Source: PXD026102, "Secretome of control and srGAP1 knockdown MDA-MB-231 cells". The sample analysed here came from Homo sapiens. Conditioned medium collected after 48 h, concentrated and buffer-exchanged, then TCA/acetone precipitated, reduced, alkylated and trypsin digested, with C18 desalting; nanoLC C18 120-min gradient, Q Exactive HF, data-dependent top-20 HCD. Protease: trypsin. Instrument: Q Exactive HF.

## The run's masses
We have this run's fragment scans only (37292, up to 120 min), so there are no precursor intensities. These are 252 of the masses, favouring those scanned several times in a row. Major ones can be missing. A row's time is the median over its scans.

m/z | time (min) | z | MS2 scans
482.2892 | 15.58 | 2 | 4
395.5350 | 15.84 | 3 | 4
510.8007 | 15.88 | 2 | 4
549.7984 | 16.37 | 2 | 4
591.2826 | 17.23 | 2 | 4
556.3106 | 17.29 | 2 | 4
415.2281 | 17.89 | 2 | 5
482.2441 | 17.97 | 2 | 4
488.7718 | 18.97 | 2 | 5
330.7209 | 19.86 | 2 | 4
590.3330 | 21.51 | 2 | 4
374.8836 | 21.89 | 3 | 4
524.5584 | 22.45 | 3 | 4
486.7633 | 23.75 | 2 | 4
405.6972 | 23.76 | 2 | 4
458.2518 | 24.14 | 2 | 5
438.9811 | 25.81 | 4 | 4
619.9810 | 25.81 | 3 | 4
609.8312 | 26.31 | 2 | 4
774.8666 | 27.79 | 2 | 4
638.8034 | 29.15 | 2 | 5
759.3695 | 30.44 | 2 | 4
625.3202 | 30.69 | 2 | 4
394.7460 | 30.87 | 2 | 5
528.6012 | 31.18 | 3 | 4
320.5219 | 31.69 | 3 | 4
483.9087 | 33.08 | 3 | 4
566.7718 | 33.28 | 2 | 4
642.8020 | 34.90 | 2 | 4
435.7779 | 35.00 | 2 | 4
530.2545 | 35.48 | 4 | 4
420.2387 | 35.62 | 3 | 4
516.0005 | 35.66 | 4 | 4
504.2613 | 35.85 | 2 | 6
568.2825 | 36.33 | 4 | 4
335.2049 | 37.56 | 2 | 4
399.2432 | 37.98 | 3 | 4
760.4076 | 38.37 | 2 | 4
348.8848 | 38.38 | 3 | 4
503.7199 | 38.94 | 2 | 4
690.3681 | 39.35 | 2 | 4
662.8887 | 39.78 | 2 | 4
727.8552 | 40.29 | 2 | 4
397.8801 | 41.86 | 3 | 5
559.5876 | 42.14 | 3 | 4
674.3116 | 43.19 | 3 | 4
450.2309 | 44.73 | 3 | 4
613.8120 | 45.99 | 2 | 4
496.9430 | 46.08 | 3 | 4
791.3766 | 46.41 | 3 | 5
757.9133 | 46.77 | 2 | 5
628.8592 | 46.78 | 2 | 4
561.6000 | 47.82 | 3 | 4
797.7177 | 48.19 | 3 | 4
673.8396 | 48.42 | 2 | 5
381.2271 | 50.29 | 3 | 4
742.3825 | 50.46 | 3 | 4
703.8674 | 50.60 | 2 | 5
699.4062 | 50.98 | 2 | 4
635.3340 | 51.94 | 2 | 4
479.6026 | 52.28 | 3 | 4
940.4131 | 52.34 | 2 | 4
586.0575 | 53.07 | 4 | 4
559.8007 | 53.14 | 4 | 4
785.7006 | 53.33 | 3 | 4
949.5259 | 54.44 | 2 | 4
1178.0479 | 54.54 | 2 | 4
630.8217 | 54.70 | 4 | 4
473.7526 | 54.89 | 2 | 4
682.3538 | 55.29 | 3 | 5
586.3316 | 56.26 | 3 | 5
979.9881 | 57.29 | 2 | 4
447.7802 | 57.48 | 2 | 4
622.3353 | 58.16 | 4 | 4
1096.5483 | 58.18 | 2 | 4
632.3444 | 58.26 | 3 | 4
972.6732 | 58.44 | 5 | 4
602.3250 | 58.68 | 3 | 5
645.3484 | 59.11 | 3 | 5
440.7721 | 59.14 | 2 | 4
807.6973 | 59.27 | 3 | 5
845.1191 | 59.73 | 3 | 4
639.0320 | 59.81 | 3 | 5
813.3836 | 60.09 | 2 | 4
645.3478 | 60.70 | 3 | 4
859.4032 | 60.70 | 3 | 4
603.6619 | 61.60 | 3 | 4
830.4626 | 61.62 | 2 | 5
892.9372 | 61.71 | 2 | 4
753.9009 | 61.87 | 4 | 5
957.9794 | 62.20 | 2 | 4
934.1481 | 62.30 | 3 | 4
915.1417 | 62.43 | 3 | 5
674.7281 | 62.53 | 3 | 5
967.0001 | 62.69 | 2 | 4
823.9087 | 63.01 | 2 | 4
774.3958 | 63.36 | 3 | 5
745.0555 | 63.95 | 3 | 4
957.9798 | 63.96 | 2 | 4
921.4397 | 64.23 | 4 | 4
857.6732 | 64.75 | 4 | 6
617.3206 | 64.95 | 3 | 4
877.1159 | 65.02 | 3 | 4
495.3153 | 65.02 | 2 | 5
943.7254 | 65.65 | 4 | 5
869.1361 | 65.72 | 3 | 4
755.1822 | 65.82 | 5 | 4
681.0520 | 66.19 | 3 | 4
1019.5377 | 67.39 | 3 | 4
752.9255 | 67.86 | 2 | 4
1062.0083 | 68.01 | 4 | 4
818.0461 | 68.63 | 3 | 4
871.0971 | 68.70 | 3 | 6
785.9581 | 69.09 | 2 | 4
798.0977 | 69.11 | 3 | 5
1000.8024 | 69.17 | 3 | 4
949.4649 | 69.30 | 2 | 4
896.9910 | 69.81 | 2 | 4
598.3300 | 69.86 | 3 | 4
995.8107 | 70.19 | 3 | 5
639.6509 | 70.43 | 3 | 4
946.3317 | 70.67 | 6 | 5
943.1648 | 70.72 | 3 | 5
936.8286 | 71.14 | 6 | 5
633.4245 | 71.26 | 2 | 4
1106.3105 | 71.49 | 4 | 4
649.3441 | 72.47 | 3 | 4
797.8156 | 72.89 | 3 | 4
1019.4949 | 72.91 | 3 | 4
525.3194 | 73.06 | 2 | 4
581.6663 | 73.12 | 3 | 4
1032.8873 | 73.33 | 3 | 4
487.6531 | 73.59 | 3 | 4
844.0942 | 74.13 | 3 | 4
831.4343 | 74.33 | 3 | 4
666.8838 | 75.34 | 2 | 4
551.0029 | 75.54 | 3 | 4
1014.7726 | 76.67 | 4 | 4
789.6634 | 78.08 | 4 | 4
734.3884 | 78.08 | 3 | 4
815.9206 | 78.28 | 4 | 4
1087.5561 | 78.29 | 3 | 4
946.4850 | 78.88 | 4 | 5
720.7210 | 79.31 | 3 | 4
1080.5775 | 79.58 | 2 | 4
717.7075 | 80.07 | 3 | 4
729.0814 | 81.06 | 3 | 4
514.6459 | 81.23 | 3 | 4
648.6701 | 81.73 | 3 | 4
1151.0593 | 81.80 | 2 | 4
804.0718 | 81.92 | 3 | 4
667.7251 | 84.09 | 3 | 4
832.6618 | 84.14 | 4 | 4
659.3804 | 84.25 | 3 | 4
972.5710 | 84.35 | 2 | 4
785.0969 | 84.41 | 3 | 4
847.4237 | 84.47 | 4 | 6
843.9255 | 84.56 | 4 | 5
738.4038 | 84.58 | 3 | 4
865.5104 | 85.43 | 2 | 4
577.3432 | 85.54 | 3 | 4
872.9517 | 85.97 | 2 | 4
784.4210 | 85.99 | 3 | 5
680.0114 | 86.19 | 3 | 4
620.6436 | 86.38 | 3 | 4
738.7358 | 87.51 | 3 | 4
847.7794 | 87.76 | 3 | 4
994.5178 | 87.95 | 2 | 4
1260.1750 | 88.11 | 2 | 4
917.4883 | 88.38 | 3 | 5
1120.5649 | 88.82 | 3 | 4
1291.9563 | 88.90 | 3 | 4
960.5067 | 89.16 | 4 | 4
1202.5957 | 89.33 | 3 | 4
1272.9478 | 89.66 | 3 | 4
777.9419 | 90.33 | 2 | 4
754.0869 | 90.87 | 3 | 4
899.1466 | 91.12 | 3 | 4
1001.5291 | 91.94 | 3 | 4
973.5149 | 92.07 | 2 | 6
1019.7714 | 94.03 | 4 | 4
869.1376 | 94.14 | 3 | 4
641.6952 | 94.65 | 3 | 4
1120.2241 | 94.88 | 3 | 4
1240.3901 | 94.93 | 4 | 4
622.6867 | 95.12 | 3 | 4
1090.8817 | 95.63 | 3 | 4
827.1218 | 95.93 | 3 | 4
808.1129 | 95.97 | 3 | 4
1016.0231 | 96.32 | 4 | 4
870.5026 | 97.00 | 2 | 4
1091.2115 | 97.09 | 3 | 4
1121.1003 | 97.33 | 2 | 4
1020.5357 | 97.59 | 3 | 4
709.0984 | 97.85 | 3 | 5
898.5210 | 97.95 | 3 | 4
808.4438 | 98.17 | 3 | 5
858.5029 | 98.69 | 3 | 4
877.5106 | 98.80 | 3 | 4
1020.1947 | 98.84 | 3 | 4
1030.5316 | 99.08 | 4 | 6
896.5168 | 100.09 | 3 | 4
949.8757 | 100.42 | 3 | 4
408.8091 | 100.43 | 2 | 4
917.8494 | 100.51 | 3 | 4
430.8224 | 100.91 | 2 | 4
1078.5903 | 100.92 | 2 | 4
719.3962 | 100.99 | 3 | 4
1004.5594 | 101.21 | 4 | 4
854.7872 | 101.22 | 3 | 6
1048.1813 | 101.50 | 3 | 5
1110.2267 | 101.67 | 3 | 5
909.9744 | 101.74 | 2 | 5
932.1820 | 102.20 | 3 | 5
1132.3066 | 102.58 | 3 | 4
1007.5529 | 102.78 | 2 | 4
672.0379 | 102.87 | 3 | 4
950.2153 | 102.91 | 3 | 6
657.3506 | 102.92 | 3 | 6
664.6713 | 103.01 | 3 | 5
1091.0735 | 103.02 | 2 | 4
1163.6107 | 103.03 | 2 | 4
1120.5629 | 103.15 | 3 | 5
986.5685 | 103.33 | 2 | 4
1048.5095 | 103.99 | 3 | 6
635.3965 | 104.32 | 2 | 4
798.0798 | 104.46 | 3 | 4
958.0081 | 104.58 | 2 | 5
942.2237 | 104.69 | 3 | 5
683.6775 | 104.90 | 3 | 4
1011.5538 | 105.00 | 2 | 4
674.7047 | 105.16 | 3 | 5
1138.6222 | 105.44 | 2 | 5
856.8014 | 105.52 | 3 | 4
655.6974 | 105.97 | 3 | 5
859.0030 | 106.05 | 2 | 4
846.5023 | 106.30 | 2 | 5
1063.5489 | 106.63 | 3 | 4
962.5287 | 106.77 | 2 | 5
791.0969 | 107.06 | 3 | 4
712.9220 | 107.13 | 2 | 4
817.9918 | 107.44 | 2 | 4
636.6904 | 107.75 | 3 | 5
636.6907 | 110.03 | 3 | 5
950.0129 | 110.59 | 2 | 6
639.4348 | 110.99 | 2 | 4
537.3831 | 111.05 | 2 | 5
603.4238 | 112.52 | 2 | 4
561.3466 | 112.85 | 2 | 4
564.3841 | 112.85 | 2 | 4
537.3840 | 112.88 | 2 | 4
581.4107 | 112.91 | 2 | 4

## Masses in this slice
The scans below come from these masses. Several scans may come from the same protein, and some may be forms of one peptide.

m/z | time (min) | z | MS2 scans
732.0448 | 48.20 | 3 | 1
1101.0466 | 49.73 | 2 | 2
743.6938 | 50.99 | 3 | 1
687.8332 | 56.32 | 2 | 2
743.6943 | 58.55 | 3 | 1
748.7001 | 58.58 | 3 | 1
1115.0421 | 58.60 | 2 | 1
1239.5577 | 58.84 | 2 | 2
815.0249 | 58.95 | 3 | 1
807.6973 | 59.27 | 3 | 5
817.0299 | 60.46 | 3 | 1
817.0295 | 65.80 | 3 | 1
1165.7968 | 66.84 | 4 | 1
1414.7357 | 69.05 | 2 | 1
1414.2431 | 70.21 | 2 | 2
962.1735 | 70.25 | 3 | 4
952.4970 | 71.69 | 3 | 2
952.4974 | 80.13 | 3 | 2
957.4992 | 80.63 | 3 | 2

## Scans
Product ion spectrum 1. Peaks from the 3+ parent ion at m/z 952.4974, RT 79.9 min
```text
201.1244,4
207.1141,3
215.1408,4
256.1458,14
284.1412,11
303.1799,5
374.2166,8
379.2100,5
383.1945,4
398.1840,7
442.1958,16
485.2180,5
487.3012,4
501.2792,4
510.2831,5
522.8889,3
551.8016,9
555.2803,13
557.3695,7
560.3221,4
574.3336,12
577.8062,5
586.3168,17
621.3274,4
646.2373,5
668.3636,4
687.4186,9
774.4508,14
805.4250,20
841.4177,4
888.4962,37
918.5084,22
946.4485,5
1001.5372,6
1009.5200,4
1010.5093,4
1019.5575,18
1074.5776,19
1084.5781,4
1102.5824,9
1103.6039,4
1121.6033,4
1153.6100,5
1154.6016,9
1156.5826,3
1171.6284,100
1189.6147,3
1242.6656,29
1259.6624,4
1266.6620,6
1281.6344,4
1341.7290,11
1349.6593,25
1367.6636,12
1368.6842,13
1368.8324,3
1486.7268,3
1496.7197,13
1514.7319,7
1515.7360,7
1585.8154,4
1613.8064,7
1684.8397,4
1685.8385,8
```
Peak assignments:
303.1799: y2 +QR
374.2166: y3 +A
487.3012: y4 +L
574.3336: y5 +S
687.4186: y6 +L
774.4508: y7 +S
888.4962: y8 +N
1074.5776: y9 +W
1171.6284: y10 +P
586.3168: y10 2+
1242.6656: y11 +A
1341.7290: y12 +V
442.1958: b4
555.2803: b5 +L
668.3636: b6 +L
805.4250: b7 +H
918.5084: b8 +I
1019.5575: b9 +T
510.2831: b9 2+
1367.6636: b12 +TC(+57.02)S
1514.7319: b13 +F
1613.8064: b14 +V
1684.8397: b15 +A
1153.6100: y10-H2O
1154.6016: y10-NH3
577.8062: y10-NH3 2+
501.2792: b9-H2O 2+
551.8016: b10-H2O 2+
1349.6593: b12-H2O
1496.7197: b13-H2O
1585.8154: a14
201.1244: internal SL
215.1408: internal IT
256.1458: internal PW-CO
284.1412: internal PW
398.1840: internal PWN
485.2180: internal PWNS
1515.7360: b13 isotope
1685.8385: b15 isotope
Putative peptide: (+27.99)-LQDGLLHITTC(+57.02)SFVAPWNSLSLAQR (good, 90%)

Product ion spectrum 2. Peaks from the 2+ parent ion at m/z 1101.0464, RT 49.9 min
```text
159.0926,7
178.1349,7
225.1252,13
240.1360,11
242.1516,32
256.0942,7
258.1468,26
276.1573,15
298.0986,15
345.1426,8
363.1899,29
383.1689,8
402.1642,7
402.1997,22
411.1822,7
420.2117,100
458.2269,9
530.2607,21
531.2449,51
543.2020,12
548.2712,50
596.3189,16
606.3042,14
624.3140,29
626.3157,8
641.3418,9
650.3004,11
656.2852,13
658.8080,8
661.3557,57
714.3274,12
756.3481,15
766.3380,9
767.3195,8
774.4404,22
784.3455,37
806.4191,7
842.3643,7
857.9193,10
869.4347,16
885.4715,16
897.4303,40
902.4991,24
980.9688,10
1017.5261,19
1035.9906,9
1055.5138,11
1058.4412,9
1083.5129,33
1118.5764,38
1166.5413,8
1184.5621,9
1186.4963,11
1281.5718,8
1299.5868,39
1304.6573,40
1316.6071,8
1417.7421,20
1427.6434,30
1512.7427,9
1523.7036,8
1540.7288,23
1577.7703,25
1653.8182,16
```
Peak assignments:
276.1573: y2 +EK
363.1899: y3 +S
420.2117: y4 +G
548.2712: y5 +Q
661.3557: y6 +L
774.4404: y7 +L
902.4991: y8 +Q
1017.5261: y9 +D
1118.5764: y10 +T
1304.6573: y11 +W
1417.7421: y12 +L
1577.7703: y13 +C(+57.02)
857.9193: y14 2+ +H
242.1516: b2 +LQ
624.3140: b6
784.3455: b7 +C(+57.02)
897.4303: b8 +L
1083.5129: b9 +W
1184.5621: b10 +T
1299.5868: b11 +D
650.3004: b11 2+
1427.6434: b12 +Q
714.3274: b12 2+
1540.7288: b13 +L
1653.8182: b14 +L
258.1468: y2-H2O
402.1997: y4-H2O
530.2607: y5-H2O
531.2449: y5-NH3
885.4715: y8-NH3
1035.9906: y18-NH3 2+
225.1252: b2-NH3
606.3042: b6-H2O
766.3380: b7-H2O
767.3195: b7-NH3
1166.5413: b10-H2O
1281.5718: b11-H2O
1523.7036: b13-NH3
596.3189: a6
756.3481: a7
869.4347: a8
1055.5138: a9
1512.7427: a13
298.0986: internal HC(+57.02)
345.1426: internal TDQ
383.1689: internal SGTH
402.1642: internal QGSE
411.1822: internal HC(+57.02)L
458.2269: internal TDQL
159.0926: immonium W
Putative peptide: LQSGTHC(+57.02)LWTDQLLQGSEK (firm, 99%)

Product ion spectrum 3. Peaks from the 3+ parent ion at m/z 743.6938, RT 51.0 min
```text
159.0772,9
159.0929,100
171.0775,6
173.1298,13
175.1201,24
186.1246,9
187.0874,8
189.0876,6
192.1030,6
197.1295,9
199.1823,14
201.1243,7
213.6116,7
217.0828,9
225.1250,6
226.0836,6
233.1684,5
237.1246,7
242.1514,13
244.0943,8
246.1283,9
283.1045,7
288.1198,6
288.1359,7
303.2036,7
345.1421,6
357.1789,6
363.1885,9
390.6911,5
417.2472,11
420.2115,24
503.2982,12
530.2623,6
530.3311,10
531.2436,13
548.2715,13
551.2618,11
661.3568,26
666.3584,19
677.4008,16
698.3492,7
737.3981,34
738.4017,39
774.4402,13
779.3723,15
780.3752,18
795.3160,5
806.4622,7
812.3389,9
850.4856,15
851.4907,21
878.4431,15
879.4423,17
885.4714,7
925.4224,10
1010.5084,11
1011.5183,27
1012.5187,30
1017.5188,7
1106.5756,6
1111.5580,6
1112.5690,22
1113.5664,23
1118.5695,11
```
Relative to scan 2, this peptide measures about 27.98 Da heavier. The peaks in common include scan 2's b2, y3, y4, y5, y6, y7, y9 and y10. Moved by the same mass: scan 2's b7 to 812.3389, b8 to 925.4224.
Peak assignments:
363.1885: y3 +SEK
420.2115: y4 +G
548.2715: y5 +Q
661.3568: y6 +L
774.4402: y7 +L
1017.5188: y9 +DQ
1118.5695: y10 +T
242.1514: b2 +LQ
357.1789: b3 +S(+27.99)
812.3389: b7
925.4224: b8 +L
530.2623: y5-H2O
531.2436: y5-NH3
885.4714: y8-NH3
780.3752: y13-H2O 2+
225.1250: b2-NH3
795.3160: b7-NH3
345.1421: internal TDQ
159.0929: immonium W
Putative peptide: LQS(+27.99)GTHC(+57.02)LWTDQLLQGSEK (fair, 80%); else (+27.99)-LQSGTHC(+57.02)LWTDQLLQGSEK (speculative, 5%)
Localization is not certain.

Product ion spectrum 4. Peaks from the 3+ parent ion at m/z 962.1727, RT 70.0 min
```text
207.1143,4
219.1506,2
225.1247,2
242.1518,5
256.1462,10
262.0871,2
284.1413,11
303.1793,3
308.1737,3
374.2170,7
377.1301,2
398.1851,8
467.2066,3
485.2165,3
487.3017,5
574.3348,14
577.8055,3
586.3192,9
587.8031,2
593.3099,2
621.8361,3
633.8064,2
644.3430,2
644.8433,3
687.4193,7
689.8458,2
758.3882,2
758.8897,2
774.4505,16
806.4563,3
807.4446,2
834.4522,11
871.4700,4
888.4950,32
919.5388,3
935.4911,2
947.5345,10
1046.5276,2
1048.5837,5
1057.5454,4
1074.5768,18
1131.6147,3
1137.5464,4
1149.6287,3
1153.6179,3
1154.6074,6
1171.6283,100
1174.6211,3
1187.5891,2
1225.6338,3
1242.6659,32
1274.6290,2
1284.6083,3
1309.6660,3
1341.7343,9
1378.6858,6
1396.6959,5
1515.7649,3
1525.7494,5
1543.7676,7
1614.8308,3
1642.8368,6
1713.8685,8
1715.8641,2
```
Compared with scan 1, the neutral mass is about 29.03 Da heavier. Shared peaks include scan 1's y6, y7, y8, y9, y10, y10 2+, y11 and y12. Shifted by that mass: scan 1's b7 to 834.4522, b8 to 947.5345, b9 to 1048.5837, b12 to 1396.6959, b13 to 1543.7676.
Peak assignments:
303.1793: y2 +QR
374.2170: y3 +A
487.3017: y4 +L
574.3348: y5 +S
687.4193: y6 +L
774.4505: y7 +S
888.4950: y8 +N
1074.5768: y9 +W
1171.6283: y10 +P
586.3192: y10 2+
1242.6659: y11 +A
621.8361: y11 2+
1341.7343: y12 +V
242.1518: b2 +LQ
834.4522: b7
947.5345: b8 +I
1048.5837: b9 +T
1149.6287: b10 +T
1309.6660: b11 +C(+57.02)
1396.6959: b12 +S
1543.7676: b13 +F
1642.8368: b14 +V
1713.8685: b15 +A
871.4700: y8-NH3
1057.5454: y9-NH3
1153.6179: y10-H2O
1154.6074: y10-NH3
577.8055: y10-NH3 2+
1225.6338: y11-NH3
225.1247: b2-NH3
1131.6147: b10-H2O
1378.6858: b12-H2O
689.8458: b12-H2O 2+
1525.7494: b13-H2O
806.4563: a7
919.5388: a8
1515.7649: a13
1614.8308: a14
256.1462: internal PW-CO
262.0871: internal TC(+57.02)
284.1413: internal PW
308.1737: internal LH(+57.02)
398.1851: internal PWN
485.2165: internal PWNS
Putative peptide: LQDGLLH(+57.02)ITTC(+57.02)SFVAPWNSLSLAQR (tentative, 55%); else LQD(+57.02)GLLHITTC(+57.02)SFVAPWNSLSLAQR (speculative, 15%)
Localization is not certain.

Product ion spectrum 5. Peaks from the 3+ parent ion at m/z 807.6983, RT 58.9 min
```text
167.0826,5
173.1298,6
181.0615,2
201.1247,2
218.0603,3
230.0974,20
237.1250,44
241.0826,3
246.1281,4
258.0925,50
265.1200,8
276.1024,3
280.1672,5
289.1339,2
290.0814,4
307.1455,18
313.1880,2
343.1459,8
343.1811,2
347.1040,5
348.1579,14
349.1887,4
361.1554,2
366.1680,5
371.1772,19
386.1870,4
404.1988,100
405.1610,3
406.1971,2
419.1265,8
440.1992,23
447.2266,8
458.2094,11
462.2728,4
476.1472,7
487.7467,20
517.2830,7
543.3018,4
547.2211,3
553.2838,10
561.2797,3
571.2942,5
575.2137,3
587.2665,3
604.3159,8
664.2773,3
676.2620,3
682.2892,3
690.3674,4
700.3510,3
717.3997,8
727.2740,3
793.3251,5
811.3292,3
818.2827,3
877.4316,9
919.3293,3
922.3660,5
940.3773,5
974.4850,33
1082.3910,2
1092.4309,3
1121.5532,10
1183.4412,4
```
Peak assignments:
307.1455: y2 +C(+57.02)K
404.1988: y3 +P
517.2830: y4 +I
604.3159: y5 +S
717.3997: y6 +L
877.4316: y7 +C(+57.02)
974.4850: y8 +P
487.7467: y8 2+
1121.5532: y9 +F
561.2797: y9 2+
265.1200: b2 +TY
366.1680: b3 +T
682.2892: b6 +VGC(+57.02)
811.3292: b7 +E
940.3773: b8 +E
289.1339: y2-H2O
386.1870: y3-H2O
348.1579: b3-H2O
447.2266: b4-H2O
664.2773: b6-H2O
793.3251: b7-H2O
922.3660: b8-H2O
1082.3910: b9-H2O
1183.4412: b10-H2O
237.1250: a2
173.1298: internal TV-CO
201.1247: internal TV
218.0603: internal GC(+57.02)
230.0974: internal PC(+57.02)-CO
258.0925: internal PC(+57.02)
290.0814: internal C(+57.02)E
343.1459: internal C(+57.02)TV-H2O
347.1040: internal GC(+57.02)E
361.1554: internal C(+57.02)TV
371.1772: internal PC(+57.02)L
405.1610: internal FPC(+57.02)
419.1265: internal C(+57.02)EE
458.2094: internal PC(+57.02)LS
476.1472: internal GC(+57.02)EE
571.2942: internal PC(+57.02)LSI
Putative peptide: TYTVGC(+57.02)EEC(+57.02)TVFPC(+57.02)LSIPC(+57.02)K (firm, 99%)

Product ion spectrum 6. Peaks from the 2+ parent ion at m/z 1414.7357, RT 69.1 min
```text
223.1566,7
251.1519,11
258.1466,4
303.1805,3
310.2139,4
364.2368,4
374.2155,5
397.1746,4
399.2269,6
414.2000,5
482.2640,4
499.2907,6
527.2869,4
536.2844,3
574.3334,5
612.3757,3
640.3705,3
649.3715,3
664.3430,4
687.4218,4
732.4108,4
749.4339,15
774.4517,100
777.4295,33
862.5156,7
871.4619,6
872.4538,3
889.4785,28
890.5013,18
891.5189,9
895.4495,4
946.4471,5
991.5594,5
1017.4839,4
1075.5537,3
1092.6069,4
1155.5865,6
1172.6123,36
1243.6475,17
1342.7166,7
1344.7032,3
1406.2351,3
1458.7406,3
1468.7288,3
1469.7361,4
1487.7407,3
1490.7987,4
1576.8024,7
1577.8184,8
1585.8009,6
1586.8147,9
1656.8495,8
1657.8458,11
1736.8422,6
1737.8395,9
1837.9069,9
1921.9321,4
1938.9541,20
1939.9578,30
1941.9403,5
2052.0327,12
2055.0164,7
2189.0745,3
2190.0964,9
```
Relative to scan 1, this peptide measures about 27.01 Da lighter. The peaks in common include scan 1's y2, y3, y5, y6 and y7.
Peak assignments:
303.1805: y2 +QR
374.2155: y3 +A
574.3334: y5 +SL
687.4218: y6 +L
774.4517: y7 +S
889.4785: y8 +N(+0.98)
1075.5537: y9 +W
1172.6123: y10 +P
1243.6475: y11 +A
1342.7166: y12 +V
1576.8024: y14 +SF
1736.8422: y15 +C(+57.02)
1837.9069: y16 +T
1938.9541: y17 +T
2052.0327: y18 +I
2189.0745: y19 +H
414.2000: b4
527.2869: b5 +L
640.3705: b6 +L
777.4295: b7 +H
890.5013: b8 +I
991.5594: b9 +T
1092.6069: b10 +T
1585.8009: b14
1656.8495: b15 +A
1939.9578: b17 +PW
2055.0164: b18 +N(+0.98)
871.4619: y8-H2O
872.4538: y8-NH3
1155.5865: y10-NH3
397.1746: b4-NH3
1468.7288: b13-H2O
1469.7361: b13-NH3
499.2907: a5
612.3757: a6
749.4339: a7
862.5156: a8
1406.2351: prec-NH3 2+
223.1566: internal LH-CO
251.1519: internal LH
364.2368: internal LLH
399.2269: internal DGLL
1577.8184: y14 isotope
1586.8147: b14 isotope
1657.8458: b15 isotope
1737.8395: y15 isotope
Putative peptide: LQDGLLHITTC(+57.02)SFVAPWN(+0.98)SLSLAQR (firm, 99%)

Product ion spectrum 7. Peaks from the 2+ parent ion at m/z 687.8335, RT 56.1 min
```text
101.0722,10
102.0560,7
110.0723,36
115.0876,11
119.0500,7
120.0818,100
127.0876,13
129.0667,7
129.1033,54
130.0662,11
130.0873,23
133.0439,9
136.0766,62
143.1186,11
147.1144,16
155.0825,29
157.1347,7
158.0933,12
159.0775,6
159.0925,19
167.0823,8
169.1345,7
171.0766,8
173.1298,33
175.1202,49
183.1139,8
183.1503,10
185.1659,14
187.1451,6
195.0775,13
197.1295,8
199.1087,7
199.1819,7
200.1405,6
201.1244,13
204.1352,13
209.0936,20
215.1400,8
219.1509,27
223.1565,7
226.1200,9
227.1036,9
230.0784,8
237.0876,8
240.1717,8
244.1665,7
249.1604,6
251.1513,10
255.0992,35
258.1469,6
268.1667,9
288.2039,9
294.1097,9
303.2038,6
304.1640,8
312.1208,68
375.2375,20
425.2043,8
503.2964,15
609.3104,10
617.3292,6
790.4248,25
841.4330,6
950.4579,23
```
Peak assignments:
175.1202: y1 +R
288.2039: y2 +L
375.2375: y3 +S
503.2964: y4 +Q
790.4248: y6 +TW
950.4579: y7 +C(+57.02)
609.3104: y10 2+ +PGL
255.0992: b2 +(+27.99)-EP
312.1208: b3 +G
425.2043: b4 +L
158.0933: y1-NH3
237.0876: b2-H2O
294.1097: b3-H2O
227.1036: a2
268.1667: internal PGL
101.0722: immonium Q
102.0560: immonium E
133.0439: immonium C(cam)
159.0925: immonium W
Putative peptide: (+27.99)-EPGLC(+57.02)TWQSLR (good, 85%)

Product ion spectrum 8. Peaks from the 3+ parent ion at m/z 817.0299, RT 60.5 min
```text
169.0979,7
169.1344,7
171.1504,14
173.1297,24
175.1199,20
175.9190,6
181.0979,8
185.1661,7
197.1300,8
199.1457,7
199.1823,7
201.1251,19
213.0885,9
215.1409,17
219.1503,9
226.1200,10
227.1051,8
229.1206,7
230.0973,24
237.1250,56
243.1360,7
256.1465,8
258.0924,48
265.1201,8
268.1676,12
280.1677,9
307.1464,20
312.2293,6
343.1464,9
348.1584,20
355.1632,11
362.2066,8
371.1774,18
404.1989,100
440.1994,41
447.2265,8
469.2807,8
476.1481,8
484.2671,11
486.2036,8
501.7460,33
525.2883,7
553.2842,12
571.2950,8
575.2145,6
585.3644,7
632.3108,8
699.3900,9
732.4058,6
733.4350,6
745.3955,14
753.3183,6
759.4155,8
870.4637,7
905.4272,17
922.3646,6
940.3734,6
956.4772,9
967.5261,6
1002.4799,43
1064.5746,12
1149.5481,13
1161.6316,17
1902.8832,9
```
Peak assignments:
307.1464: y2 +C(+57.02)K
404.1989: y3 +P
632.3108: y5 +S(+27.99)I
745.3955: y6 +L
905.4272: y7 +C(+57.02)
1002.4799: y8 +P
501.7460: y8 2+
1149.5481: y9 +F
265.1201: b2 +TY
940.3734: b8
348.1584: b3-H2O
447.2265: b4-H2O
922.3646: b8-H2O
237.1250: a2
371.1774: internal PC(+57.02)L
476.1481: internal GC(+57.02)EE
486.2036: internal PC(+57.02)LS(+27.99)
Putative peptide: TYTVGC(+57.02)EEC(+57.02)TVFPC(+57.02)LS(+27.99)IPC(+57.02)K (tentative, 40%)

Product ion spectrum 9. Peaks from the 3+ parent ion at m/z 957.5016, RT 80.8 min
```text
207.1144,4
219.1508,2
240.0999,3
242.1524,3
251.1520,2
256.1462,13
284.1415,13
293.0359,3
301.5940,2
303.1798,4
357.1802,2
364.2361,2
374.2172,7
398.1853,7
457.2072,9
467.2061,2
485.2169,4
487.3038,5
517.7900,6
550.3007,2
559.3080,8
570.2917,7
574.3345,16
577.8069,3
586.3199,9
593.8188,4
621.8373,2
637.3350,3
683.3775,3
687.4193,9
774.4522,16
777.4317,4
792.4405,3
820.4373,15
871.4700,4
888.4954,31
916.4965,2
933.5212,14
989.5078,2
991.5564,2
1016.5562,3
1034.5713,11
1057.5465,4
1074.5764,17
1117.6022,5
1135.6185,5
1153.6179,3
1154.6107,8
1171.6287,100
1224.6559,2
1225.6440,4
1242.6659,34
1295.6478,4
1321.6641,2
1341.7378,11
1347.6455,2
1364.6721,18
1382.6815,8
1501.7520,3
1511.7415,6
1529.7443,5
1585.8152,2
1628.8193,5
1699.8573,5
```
Peak assignments: nothing assigned
Putative peptide: not identified

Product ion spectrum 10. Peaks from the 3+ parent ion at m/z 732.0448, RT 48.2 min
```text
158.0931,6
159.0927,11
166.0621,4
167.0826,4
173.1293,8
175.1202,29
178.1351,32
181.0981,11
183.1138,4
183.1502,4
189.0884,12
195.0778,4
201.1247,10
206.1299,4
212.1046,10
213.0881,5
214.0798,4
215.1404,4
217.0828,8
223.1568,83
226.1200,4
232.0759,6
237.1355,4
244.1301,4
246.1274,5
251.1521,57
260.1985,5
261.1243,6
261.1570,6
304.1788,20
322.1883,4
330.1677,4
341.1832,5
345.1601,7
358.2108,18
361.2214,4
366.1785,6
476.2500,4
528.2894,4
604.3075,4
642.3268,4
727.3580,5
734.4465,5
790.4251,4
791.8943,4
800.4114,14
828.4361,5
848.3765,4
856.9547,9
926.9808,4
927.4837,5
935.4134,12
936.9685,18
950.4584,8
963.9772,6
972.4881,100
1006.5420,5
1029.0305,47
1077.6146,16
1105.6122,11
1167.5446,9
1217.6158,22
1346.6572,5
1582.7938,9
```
Relative to scan 7, the neutral mass is about 819.46 Da heavier. Shared peaks include that scan's y1, y6 and y7.
Peak assignments:
175.1202: y1 +R
790.4251: y6
950.4584: y7 +C(+57.02)
1217.6158: y10 +PGL
1346.6572: y11 +E
800.4114: y13 2+ +PR
856.9547: y14 2+ +L
936.9685: y15 2+ +C(+57.02)
972.4881: y16 2+ +A
1029.0305: y17 2+ +L
251.1521: b2 +HL
322.1883: b3 +A
158.0931: y1-NH3
358.2108: y3-NH3
1582.7938: y13-NH3
791.8943: y13-NH3 2+
963.9772: y16-NH3 2+
304.1788: b3-H2O
223.1568: a2
173.1293: internal SL-CO
183.1138: internal SL-H2O
201.1247: internal SL
232.0759: internal AC(+57.02)
345.1601: internal LAC(+57.02)
159.0927: immonium W
Putative peptide: HLAC(+57.02)LPREPGLC(+57.02)TWQSLR (firm, 99%)

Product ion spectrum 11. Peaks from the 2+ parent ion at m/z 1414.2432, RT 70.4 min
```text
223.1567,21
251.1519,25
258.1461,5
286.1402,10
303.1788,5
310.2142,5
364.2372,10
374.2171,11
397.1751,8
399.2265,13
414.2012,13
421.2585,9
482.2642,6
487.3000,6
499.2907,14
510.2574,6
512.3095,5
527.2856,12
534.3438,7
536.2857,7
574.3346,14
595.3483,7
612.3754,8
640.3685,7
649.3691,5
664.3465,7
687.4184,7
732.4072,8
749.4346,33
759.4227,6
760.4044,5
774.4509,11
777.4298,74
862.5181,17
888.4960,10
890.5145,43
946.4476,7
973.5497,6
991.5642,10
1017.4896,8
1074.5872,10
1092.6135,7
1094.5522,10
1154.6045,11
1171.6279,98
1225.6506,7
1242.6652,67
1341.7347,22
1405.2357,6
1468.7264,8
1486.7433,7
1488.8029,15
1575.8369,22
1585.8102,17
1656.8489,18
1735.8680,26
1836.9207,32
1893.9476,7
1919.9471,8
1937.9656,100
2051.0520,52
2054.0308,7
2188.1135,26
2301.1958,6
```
Compared with scan 6, this peptide measures about 0.99 Da lighter. Shared peaks include that scan's b10, b14, b15, y2, y3, y5, y6 and y7. Shifted by that mass: that scan's b18 to 2054.0308, y8 to 888.4960, y10 to 1171.6279, y11 to 1242.6652, y12 to 1341.7347.
Peak assignments:
303.1788: y2 +QR
374.2171: y3 +A
487.3000: y4 +L
574.3346: y5 +S
687.4184: y6 +L
774.4509: y7 +S
888.4960: y8 +N
1171.6279: y10 +PW
1242.6652: y11 +A
1341.7347: y12 +V
1488.8029: y13 +F
1575.8369: y14 +S
1735.8680: y15 +C(+57.02)
1836.9207: y16 +T
1937.9656: y17 +T
2051.0520: y18 +I
2188.1135: y19 +H
1094.5522: y19 2+
2301.1958: y20 +L
414.2012: b4
527.2856: b5 +L
640.3685: b6 +L
777.4298: b7 +H
890.5145: b8 +I
991.5642: b9 +T
1092.6135: b10 +T
1486.7433: b13 +C(+57.02)SF
1585.8102: b14 +V
1656.8489: b15 +A
2054.0308: b18 +PWN
1154.6045: y10-NH3
1225.6506: y11-NH3
1919.9471: y17-H2O
397.1751: b4-NH3
510.2574: b5-NH3
759.4227: b7-H2O
760.4044: b7-NH3
973.5497: b9-H2O
1468.7264: b13-H2O
499.2907: a5
612.3754: a6
749.4346: a7
862.5181: a8
1405.2357: prec-H2O 2+
223.1567: internal LH-CO
251.1519: internal LH
286.1402: internal DGL
364.2372: internal LLH
399.2265: internal DGLL
421.2585: internal GLLH
Putative peptide: LQDGLLHITTC(+57.02)SFVAPWNSLSLAQR (firm, 99%)

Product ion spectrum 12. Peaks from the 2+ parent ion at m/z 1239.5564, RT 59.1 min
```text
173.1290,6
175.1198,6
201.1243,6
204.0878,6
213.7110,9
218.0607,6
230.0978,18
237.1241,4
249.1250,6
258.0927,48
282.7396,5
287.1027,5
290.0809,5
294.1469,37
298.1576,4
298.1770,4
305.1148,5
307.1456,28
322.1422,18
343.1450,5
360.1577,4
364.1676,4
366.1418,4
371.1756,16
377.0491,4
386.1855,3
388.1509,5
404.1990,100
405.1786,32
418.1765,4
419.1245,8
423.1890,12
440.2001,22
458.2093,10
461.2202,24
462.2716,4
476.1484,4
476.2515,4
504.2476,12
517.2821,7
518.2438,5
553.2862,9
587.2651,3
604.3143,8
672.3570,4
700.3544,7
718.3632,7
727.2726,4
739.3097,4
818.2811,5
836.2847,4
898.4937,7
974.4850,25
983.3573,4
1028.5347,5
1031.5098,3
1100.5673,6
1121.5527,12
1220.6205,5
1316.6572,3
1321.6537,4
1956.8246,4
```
Against scan 5, the neutral mass is about 57.03 Da heavier. Recurring here: scan 5's y2, y3, y4, y5, y8 and y9. Shifted by that mass: scan 5's b2 to 322.1422, b3 to 423.1890, b6 to 739.3097.
Peak assignments:
307.1456: y2 +C(+57.02)K
404.1990: y3 +P
517.2821: y4 +I
604.3143: y5 +S
974.4850: y8 +PC(+57.02)L
1121.5527: y9 +F
1220.6205: y10 +V
1956.8246: y16
322.1422: b2 +(+57.02)-TY
423.1890: b3 +T
739.3097: b6 +VGC(+57.02)
386.1855: y3-H2O
405.1786: b3-H2O
504.2476: b4-H2O
294.1469: a2
173.1290: internal TV-CO
201.1243: internal TV
218.0607: internal GC(+57.02)
230.0978: internal PC(+57.02)-CO
258.0927: internal PC(+57.02)
290.0809: internal C(+57.02)E
298.1770: internal SIP
371.1756: internal PC(+57.02)L
418.1765: internal TVGC(+57.02)
419.1245: internal C(+57.02)EE
458.2093: internal PC(+57.02)LS
476.1484: internal GC(+57.02)EE
518.2438: internal FPC(+57.02)L
Putative peptide: (+57.02)-TYTVGC(+57.02)EEC(+57.02)TVFPC(+57.02)LSIPC(+57.02)K (fair, 70%)

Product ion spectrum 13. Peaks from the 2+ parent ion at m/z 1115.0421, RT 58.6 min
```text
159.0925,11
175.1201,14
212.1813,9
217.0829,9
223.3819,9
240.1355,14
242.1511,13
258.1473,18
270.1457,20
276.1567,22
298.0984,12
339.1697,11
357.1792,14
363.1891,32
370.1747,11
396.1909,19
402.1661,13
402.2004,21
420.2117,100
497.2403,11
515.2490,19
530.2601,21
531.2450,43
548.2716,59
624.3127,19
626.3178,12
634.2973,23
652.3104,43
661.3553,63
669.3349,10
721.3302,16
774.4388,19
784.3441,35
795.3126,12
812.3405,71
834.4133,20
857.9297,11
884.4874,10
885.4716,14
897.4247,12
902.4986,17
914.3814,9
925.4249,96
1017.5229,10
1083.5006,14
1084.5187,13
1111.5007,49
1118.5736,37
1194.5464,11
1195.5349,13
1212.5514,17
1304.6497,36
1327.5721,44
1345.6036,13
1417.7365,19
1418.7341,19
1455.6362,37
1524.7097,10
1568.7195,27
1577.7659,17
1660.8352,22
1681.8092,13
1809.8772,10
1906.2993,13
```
Relative to scan 2, this peptide measures about 27.99 Da heavier. Shared peaks include scan 2's y6, y7, y8, y9, y10, y11, y12 and y13. Shifted by that mass: that scan's b2 to 270.1457, b6 to 652.3104, b7 to 812.3405, b8 to 925.4249, b9 to 1111.5007.
Peak assignments:
276.1567: y2 +EK
363.1891: y3 +S
420.2117: y4 +G
548.2716: y5 +Q
661.3553: y6 +L
774.4388: y7 +L
902.4986: y8 +Q
1017.5229: y9 +D
1118.5736: y10 +T
1304.6497: y11 +W
1417.7365: y12 +L
1577.7659: y13 +C(+57.02)
270.1457: b2 +(+27.99)-LQ
357.1792: b3 +S
515.2490: b5 +GT
652.3104: b6 +H
812.3405: b7 +C(+57.02)
925.4249: b8 +L
1111.5007: b9 +W
1212.5514: b10 +T
1327.5721: b11 +D
1455.6362: b12 +Q
1568.7195: b13 +L
1681.8092: b14 +L
1809.8772: b15 +Q
258.1473: y2-H2O
402.2004: y4-H2O
530.2601: y5-H2O
531.2450: y5-NH3
884.4874: y8-H2O
885.4716: y8-NH3
339.1697: b3-H2O
396.1909: b4-H2O
497.2403: b5-H2O
634.2973: b6-H2O
795.3126: b7-NH3
1194.5464: b10-H2O
1195.5349: b10-NH3
242.1511: a2
624.3127: a6
784.3441: a7
897.4247: a8
217.0829: internal TD
298.0984: internal HC(+57.02)
402.1661: internal QGSE
159.0925: immonium W
1418.7341: y12 isotope
Putative peptide: (+27.99)-LQSGTHC(+57.02)LWTDQLLQGSEK (good, 85%)

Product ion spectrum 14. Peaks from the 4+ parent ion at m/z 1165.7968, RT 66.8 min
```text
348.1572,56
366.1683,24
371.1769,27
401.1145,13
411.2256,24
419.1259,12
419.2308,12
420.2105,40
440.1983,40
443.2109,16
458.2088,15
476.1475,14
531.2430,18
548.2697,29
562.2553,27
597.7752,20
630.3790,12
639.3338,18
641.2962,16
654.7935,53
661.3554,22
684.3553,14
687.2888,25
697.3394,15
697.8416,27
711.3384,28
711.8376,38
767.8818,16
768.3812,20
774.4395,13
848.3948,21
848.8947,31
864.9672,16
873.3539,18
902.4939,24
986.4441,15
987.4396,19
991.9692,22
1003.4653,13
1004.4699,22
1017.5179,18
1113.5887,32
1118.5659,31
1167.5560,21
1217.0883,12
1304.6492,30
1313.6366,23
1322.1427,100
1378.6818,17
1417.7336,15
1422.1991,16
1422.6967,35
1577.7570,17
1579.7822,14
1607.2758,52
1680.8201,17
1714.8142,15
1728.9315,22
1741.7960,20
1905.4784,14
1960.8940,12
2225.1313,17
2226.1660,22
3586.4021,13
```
Peak assignments:
420.2105: y4
548.2697: y5 +Q
661.3554: y6 +L
774.4395: y7 +L
902.4939: y8 +Q
1017.5179: y9 +D
1118.5659: y10 +T
1304.6492: y11 +W
1417.7336: y12 +L
1577.7570: y13 +C(+57.02)
1322.1427: y22 2+
1378.6818: y23 2+ +I
1422.1991: y24 2+ +S
1607.2758: y27 2+ +PC(+57.02)L
1680.8201: y28 2+ +F
366.1683: b3 +TYT
531.2430: y5-NH3
1313.6366: y22-NH3 2+
348.1572: b3-H2O
371.1769: internal PC(+57.02)L
401.1145: internal C(+57.02)EE-H2O
419.1259: internal C(+57.02)EE
458.2088: internal PC(+57.02)LS
476.1475: internal GC(+57.02)EE
1422.6967: y24 2+ isotope
Putative peptide: TYTVGC(+57.02)EEC(+57.02)TVFPC(+57.02)LSIPC(+57.02)KLQSGTH(+57.02)C(+57.02)LWTDQLLQGSEK (speculative, 20%); else TYTVGC(+57.02)EEC(+57.02)TVFPC(+57.02)LSIPC(+57.02)K(+57.02)LQSGTHC(+57.02)LWTDQLLQGSEK (speculative, 20%)
Localization is not certain.

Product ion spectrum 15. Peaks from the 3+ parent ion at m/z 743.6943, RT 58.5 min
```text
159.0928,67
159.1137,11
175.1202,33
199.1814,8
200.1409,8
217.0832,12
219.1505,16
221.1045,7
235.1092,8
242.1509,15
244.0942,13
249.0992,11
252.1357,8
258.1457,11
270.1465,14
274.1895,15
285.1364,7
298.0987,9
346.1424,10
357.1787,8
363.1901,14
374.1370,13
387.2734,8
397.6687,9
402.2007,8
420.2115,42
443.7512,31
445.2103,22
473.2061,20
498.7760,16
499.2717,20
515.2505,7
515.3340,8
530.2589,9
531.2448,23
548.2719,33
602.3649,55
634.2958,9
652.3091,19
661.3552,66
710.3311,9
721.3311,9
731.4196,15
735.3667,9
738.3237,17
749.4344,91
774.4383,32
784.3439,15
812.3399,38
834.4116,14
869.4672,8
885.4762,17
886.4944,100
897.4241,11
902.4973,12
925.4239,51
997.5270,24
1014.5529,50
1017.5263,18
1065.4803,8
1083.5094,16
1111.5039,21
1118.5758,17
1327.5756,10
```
The same neutral mass as scan 13, in a different charge state and at about the same time. Shared peaks include that scan's y3, y4, y5, y6, y7, y8, y9 and y10.
Peak assignments:
363.1901: y3 +SEK
420.2115: y4 +G
548.2719: y5 +Q
661.3552: y6 +L
774.4383: y7 +L
902.4973: y8 +Q
1017.5263: y9 +D
1118.5758: y10 +T
270.1465: b2 +(+27.99)-LQ
357.1787: b3 +S
515.2505: b5 +GT
652.3091: b6 +H
812.3399: b7 +C(+57.02)
925.4239: b8 +L
1111.5039: b9 +W
1327.5756: b11 +TD
258.1457: y2-H2O
402.2007: y4-H2O
530.2589: y5-H2O
531.2448: y5-NH3
885.4762: y8-NH3
252.1357: b2-H2O
634.2958: b6-H2O
397.6687: b7-H2O 2+
242.1509: a2
784.3439: a7
897.4241: a8
1083.5094: a9
217.0832: internal TD
244.0942: internal DQ
298.0987: internal HC(+57.02)
159.0928: immonium W
Putative peptide: (+27.99)-LQSGTHC(+57.02)LWTDQLLQGSEK (good, 85%)

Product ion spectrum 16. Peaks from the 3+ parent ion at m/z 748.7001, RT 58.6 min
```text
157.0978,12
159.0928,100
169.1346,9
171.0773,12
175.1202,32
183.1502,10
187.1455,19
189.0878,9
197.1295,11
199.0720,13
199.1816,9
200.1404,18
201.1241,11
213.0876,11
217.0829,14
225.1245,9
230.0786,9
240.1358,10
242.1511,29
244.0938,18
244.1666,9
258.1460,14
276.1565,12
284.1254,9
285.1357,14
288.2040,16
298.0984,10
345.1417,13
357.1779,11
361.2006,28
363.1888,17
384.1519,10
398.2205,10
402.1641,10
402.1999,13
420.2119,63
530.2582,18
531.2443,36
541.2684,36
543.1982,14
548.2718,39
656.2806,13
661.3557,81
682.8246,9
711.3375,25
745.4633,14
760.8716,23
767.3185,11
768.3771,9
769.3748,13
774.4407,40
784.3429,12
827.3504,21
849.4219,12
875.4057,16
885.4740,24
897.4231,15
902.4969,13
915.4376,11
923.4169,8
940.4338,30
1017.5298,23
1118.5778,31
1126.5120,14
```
Peak assignments: nothing assigned
Putative peptide: unknown

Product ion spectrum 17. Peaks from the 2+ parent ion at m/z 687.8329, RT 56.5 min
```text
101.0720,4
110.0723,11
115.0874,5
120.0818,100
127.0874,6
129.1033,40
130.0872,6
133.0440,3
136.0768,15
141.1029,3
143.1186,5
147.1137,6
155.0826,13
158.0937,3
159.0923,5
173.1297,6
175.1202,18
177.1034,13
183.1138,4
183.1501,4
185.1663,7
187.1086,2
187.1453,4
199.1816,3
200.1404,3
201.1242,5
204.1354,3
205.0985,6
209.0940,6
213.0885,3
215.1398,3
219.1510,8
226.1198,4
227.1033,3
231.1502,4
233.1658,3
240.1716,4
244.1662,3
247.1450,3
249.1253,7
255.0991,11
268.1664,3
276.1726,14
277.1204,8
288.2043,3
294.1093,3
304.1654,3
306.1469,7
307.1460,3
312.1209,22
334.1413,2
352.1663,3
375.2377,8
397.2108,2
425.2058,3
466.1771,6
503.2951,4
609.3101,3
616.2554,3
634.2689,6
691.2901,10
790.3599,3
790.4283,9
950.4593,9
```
Same precursor as scan 7 and at about the same time. Recurring here: that scan's b4, y1, y2, y3, y4, y6, y7 and y10 2+.
Peak assignments:
175.1202: y1 +R
288.2043: y2 +L
375.2377: y3 +S
503.2951: y4 +Q
790.4283: y6 +TW
950.4593: y7 +C(+57.02)
609.3101: y10 2+ +PGL
255.0991: b2 +(+27.99)-EP
312.1209: b3 +G
425.2058: b4 +L
158.0937: y1-NH3
294.1093: b3-H2O
227.1033: a2
397.2108: a4
268.1664: internal PGL
101.0720: immonium Q
133.0440: immonium C(cam)
159.0923: immonium W
Putative peptide: (+27.99)-EPGLC(+57.02)TWQSLR (good, 85%)

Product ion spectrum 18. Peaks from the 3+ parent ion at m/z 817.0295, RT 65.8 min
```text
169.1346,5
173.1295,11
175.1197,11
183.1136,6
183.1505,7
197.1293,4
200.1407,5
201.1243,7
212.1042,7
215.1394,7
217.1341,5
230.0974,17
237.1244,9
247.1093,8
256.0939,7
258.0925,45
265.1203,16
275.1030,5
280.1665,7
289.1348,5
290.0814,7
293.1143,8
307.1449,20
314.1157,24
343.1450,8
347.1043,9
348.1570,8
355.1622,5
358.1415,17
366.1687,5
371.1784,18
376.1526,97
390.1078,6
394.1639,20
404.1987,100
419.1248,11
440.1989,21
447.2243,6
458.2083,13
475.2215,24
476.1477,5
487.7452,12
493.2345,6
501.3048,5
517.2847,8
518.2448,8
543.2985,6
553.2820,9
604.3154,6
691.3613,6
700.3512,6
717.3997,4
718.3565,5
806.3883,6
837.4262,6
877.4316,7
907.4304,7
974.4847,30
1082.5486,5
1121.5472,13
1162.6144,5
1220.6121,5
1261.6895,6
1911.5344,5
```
Against scan 5, this peptide measures about 27.99 Da heavier. Shared peaks include that scan's y3, y4, y5, y6, y7, y8, y8 2+ and y9. Moved by the same mass: scan 5's b2 to 293.1143, b3 to 394.1639.
Peak assignments:
307.1449: y2 +C(+57.02)K
404.1987: y3 +P
517.2847: y4 +I
604.3154: y5 +S
717.3997: y6 +L
877.4316: y7 +C(+57.02)
974.4847: y8 +P
487.7452: y8 2+
1121.5472: y9 +F
1220.6121: y10 +V
293.1143: b2 +(+27.99)-TY
394.1639: b3 +T
493.2345: b4 +V
289.1348: y2-H2O
275.1030: b2-H2O
376.1526: b3-H2O
475.2215: b4-H2O
265.1203: a2
366.1687: a3
173.1295: internal TV-CO
183.1136: internal TV-H2O
201.1243: internal TV
230.0974: internal PC(+57.02)-CO
258.0925: internal PC(+57.02)
290.0814: internal C(+57.02)E
347.1043: internal GC(+57.02)E
371.1784: internal PC(+57.02)L
419.1248: internal C(+57.02)EE
458.2083: internal PC(+57.02)LS
476.1477: internal GC(+57.02)EE
518.2448: internal FPC(+57.02)L
Putative peptide: (+27.99)-TYTVGC(+57.02)EEC(+57.02)TVFPC(+57.02)LSIPC(+57.02)K (good, 85%)

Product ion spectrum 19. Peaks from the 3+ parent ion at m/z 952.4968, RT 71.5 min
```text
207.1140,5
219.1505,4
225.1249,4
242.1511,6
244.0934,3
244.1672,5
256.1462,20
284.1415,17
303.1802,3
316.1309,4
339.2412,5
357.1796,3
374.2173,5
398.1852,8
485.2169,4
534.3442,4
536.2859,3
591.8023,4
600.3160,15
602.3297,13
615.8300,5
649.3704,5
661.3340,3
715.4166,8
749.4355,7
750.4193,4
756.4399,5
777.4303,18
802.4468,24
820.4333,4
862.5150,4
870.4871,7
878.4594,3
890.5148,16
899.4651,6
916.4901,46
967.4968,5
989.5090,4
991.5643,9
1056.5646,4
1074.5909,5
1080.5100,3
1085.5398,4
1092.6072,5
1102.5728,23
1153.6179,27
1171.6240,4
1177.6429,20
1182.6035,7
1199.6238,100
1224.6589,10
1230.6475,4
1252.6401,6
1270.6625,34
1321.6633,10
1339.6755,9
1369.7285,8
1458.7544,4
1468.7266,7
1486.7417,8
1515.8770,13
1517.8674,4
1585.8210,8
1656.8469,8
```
Relative to scan 11, the neutral mass is about 28.00 Da heavier. Shared peaks include scan 11's b8, b9, b10, b13, b14, b15, y2 and y3. Moved by the same mass: scan 11's y5 to 602.3297, y6 to 715.4166, y7 to 802.4468, y8 to 916.4901, y10 to 1199.6238.
Peak assignments:
303.1802: y2 +QR
374.2173: y3 +A
602.3297: y5 +S(+27.99)L
715.4166: y6 +L
802.4468: y7 +S
916.4901: y8 +N
1102.5728: y9 +W
1199.6238: y10 +P
600.3160: y10 2+
1270.6625: y11 +A
1369.7285: y12 +V
242.1511: b2 +LQ
357.1796: b3 +D
777.4303: b7
890.5148: b8 +I
991.5643: b9 +T
1092.6072: b10 +T
1252.6401: b11 +C(+57.02)
1339.6755: b12 +S
1486.7417: b13 +F
1585.8210: b14 +V
1656.8469: b15 +A
899.4651: y8-NH3
1085.5398: y9-NH3
1182.6035: y10-NH3
591.8023: y10-NH3 2+
225.1249: b2-NH3
1074.5909: b10-H2O
1321.6633: b12-H2O
661.3340: b12-H2O 2+
1468.7266: b13-H2O
749.4355: a7
862.5150: a8
1458.7544: a13
244.0934: internal QD
256.1462: internal PW-CO
284.1415: internal PW
398.1852: internal PWN
485.2169: internal PWNS
Putative peptide: LQDGLLHITTC(+57.02)SFVAPWNSLS(+27.99)LAQR (good, 90%)

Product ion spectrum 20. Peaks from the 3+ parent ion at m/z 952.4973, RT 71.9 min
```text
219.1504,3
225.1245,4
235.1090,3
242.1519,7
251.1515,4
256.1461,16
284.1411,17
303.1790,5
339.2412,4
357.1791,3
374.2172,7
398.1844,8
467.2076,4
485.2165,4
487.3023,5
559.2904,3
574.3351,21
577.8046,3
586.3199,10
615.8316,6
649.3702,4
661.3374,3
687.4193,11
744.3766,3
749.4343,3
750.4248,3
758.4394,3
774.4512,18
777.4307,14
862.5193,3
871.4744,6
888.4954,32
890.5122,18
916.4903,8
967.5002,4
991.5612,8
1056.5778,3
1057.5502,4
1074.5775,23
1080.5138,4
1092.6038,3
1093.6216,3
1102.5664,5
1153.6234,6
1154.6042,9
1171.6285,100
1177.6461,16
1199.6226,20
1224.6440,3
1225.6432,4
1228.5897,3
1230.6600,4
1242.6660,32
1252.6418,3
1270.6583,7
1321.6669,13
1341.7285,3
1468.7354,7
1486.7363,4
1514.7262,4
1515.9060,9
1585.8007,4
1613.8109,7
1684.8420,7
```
Peak assignments: nothing assigned
Putative peptide: no peptide assigned

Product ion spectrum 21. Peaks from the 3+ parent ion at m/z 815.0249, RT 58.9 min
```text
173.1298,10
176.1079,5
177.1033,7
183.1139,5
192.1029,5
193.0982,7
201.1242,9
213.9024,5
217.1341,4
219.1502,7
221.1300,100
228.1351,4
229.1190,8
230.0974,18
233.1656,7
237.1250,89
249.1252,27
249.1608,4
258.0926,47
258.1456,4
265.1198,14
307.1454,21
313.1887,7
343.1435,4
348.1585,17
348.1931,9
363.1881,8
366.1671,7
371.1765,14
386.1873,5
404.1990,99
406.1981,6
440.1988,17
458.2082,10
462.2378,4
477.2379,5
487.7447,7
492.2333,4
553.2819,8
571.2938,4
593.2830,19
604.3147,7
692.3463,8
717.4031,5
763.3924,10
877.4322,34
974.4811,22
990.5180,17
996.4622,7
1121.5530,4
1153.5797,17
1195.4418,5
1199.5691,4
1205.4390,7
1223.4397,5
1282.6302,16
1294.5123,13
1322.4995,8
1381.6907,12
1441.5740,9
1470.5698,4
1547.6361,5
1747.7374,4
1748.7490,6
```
Against scan 5, this peptide measures about 21.98 Da heavier. Shared peaks include scan 5's y2, y3, y5, y6, y7, y8, y8 2+ and y9.
Peak assignments:
307.1454: y2 +C(+57.02)K
404.1990: y3 +P
604.3147: y5 +SI
717.4031: y6 +L
877.4322: y7 +C(+57.02)
974.4811: y8 +P
487.7447: y8 2+
1121.5530: y9 +F
265.1198: b2 +TY
366.1671: b3 +T
1223.4397: b10
1322.4995: b11 +V
386.1873: y3-H2O
348.1585: b3-H2O
1205.4390: b10-H2O
237.1250: a2
1195.4418: a10
1294.5123: a11
258.1456: internal TVG
348.1931: internal TVF
371.1765: internal PC(+57.02)L
458.2082: internal PC(+57.02)LS
571.2938: internal PC(+57.02)LSI
Putative peptide: TYTVGC(+57.02)EEC(+57.02)TVFPC(+57.02)LSIPC(+57.02)K with a sodium ion in place of a proton (+21.982 Da); the site is not settled (good, 90%)

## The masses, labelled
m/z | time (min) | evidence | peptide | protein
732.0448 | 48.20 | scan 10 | HLAC(+57.02)LPREPGLC(+57.02)TWQSLR | TIMP1
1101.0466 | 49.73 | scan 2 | LQSGTHC(+57.02)LWTDQLLQGSEK | TIMP1
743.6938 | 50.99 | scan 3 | LQS(+27.99)GTHC(+57.02)LWTDQLLQGSEK (site uncertain) | TIMP1
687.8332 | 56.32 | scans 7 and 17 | (+27.99)-EPGLC(+57.02)TWQSLR | TIMP1
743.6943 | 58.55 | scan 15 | (+27.99)-LQSGTHC(+57.02)LWTDQLLQGSEK | TIMP1
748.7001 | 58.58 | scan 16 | unassigned | -
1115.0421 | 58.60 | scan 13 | (+27.99)-LQSGTHC(+57.02)LWTDQLLQGSEK | TIMP1
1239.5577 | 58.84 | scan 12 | (+57.02)-TYTVGC(+57.02)EEC(+57.02)TVFPC(+57.02)LSIPC(+57.02)K (uncertain) | TIMP1, if the peptide is right
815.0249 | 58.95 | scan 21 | TYTVGC(+57.02)EEC(+57.02)TVFPC(+57.02)LSIPC(+57.02)K + a sodium ion in place of a proton (+21.982 Da) (site open) | TIMP1
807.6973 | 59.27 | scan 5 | TYTVGC(+57.02)EEC(+57.02)TVFPC(+57.02)LSIPC(+57.02)K | TIMP1
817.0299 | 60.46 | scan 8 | TYTVGC(+57.02)EEC(+57.02)TVFPC(+57.02)LS(+27.99)IPC(+57.02)K (only a guess) | TIMP1, if the peptide is right
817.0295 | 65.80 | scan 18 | (+27.99)-TYTVGC(+57.02)EEC(+57.02)TVFPC(+57.02)LSIPC(+57.02)K | TIMP1
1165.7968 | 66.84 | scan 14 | TYTVGC(+57.02)EEC(+57.02)TVFPC(+57.02)LSIPC(+57.02)KLQSGTH(+57.02)C(+57.02)LWTDQLLQGSEK (only a guess) | TIMP1, if the peptide is right
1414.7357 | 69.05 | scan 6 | LQDGLLHITTC(+57.02)SFVAPWN(+0.98)SLSLAQR | TIMP1
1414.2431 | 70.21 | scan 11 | LQDGLLHITTC(+57.02)SFVAPWNSLSLAQR | TIMP1
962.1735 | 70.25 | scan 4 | LQDGLLH(+57.02)ITTC(+57.02)SFVAPWNSLSLAQR (uncertain) | TIMP1, if the peptide is right
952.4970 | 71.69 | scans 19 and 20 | LQDGLLHITTC(+57.02)SFVAPWNSLS(+27.99)LAQR | TIMP1
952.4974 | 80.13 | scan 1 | (+27.99)-LQDGLLHITTC(+57.02)SFVAPWNSLSLAQR | TIMP1
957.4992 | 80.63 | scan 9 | unassigned | -

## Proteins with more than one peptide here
- Scans 1, 2, 3, 5, 6, 7, 10, 11, 13, 15, 17, 18, 19 and 21: 5 peptides of Metalloproteinase inhibitor 1 (TIMP1, P01033). These scans cover residues 112-136, 142-180 and 186-203 of its 207 residues. Scans 4, 8, 12 and 14 may belong here too.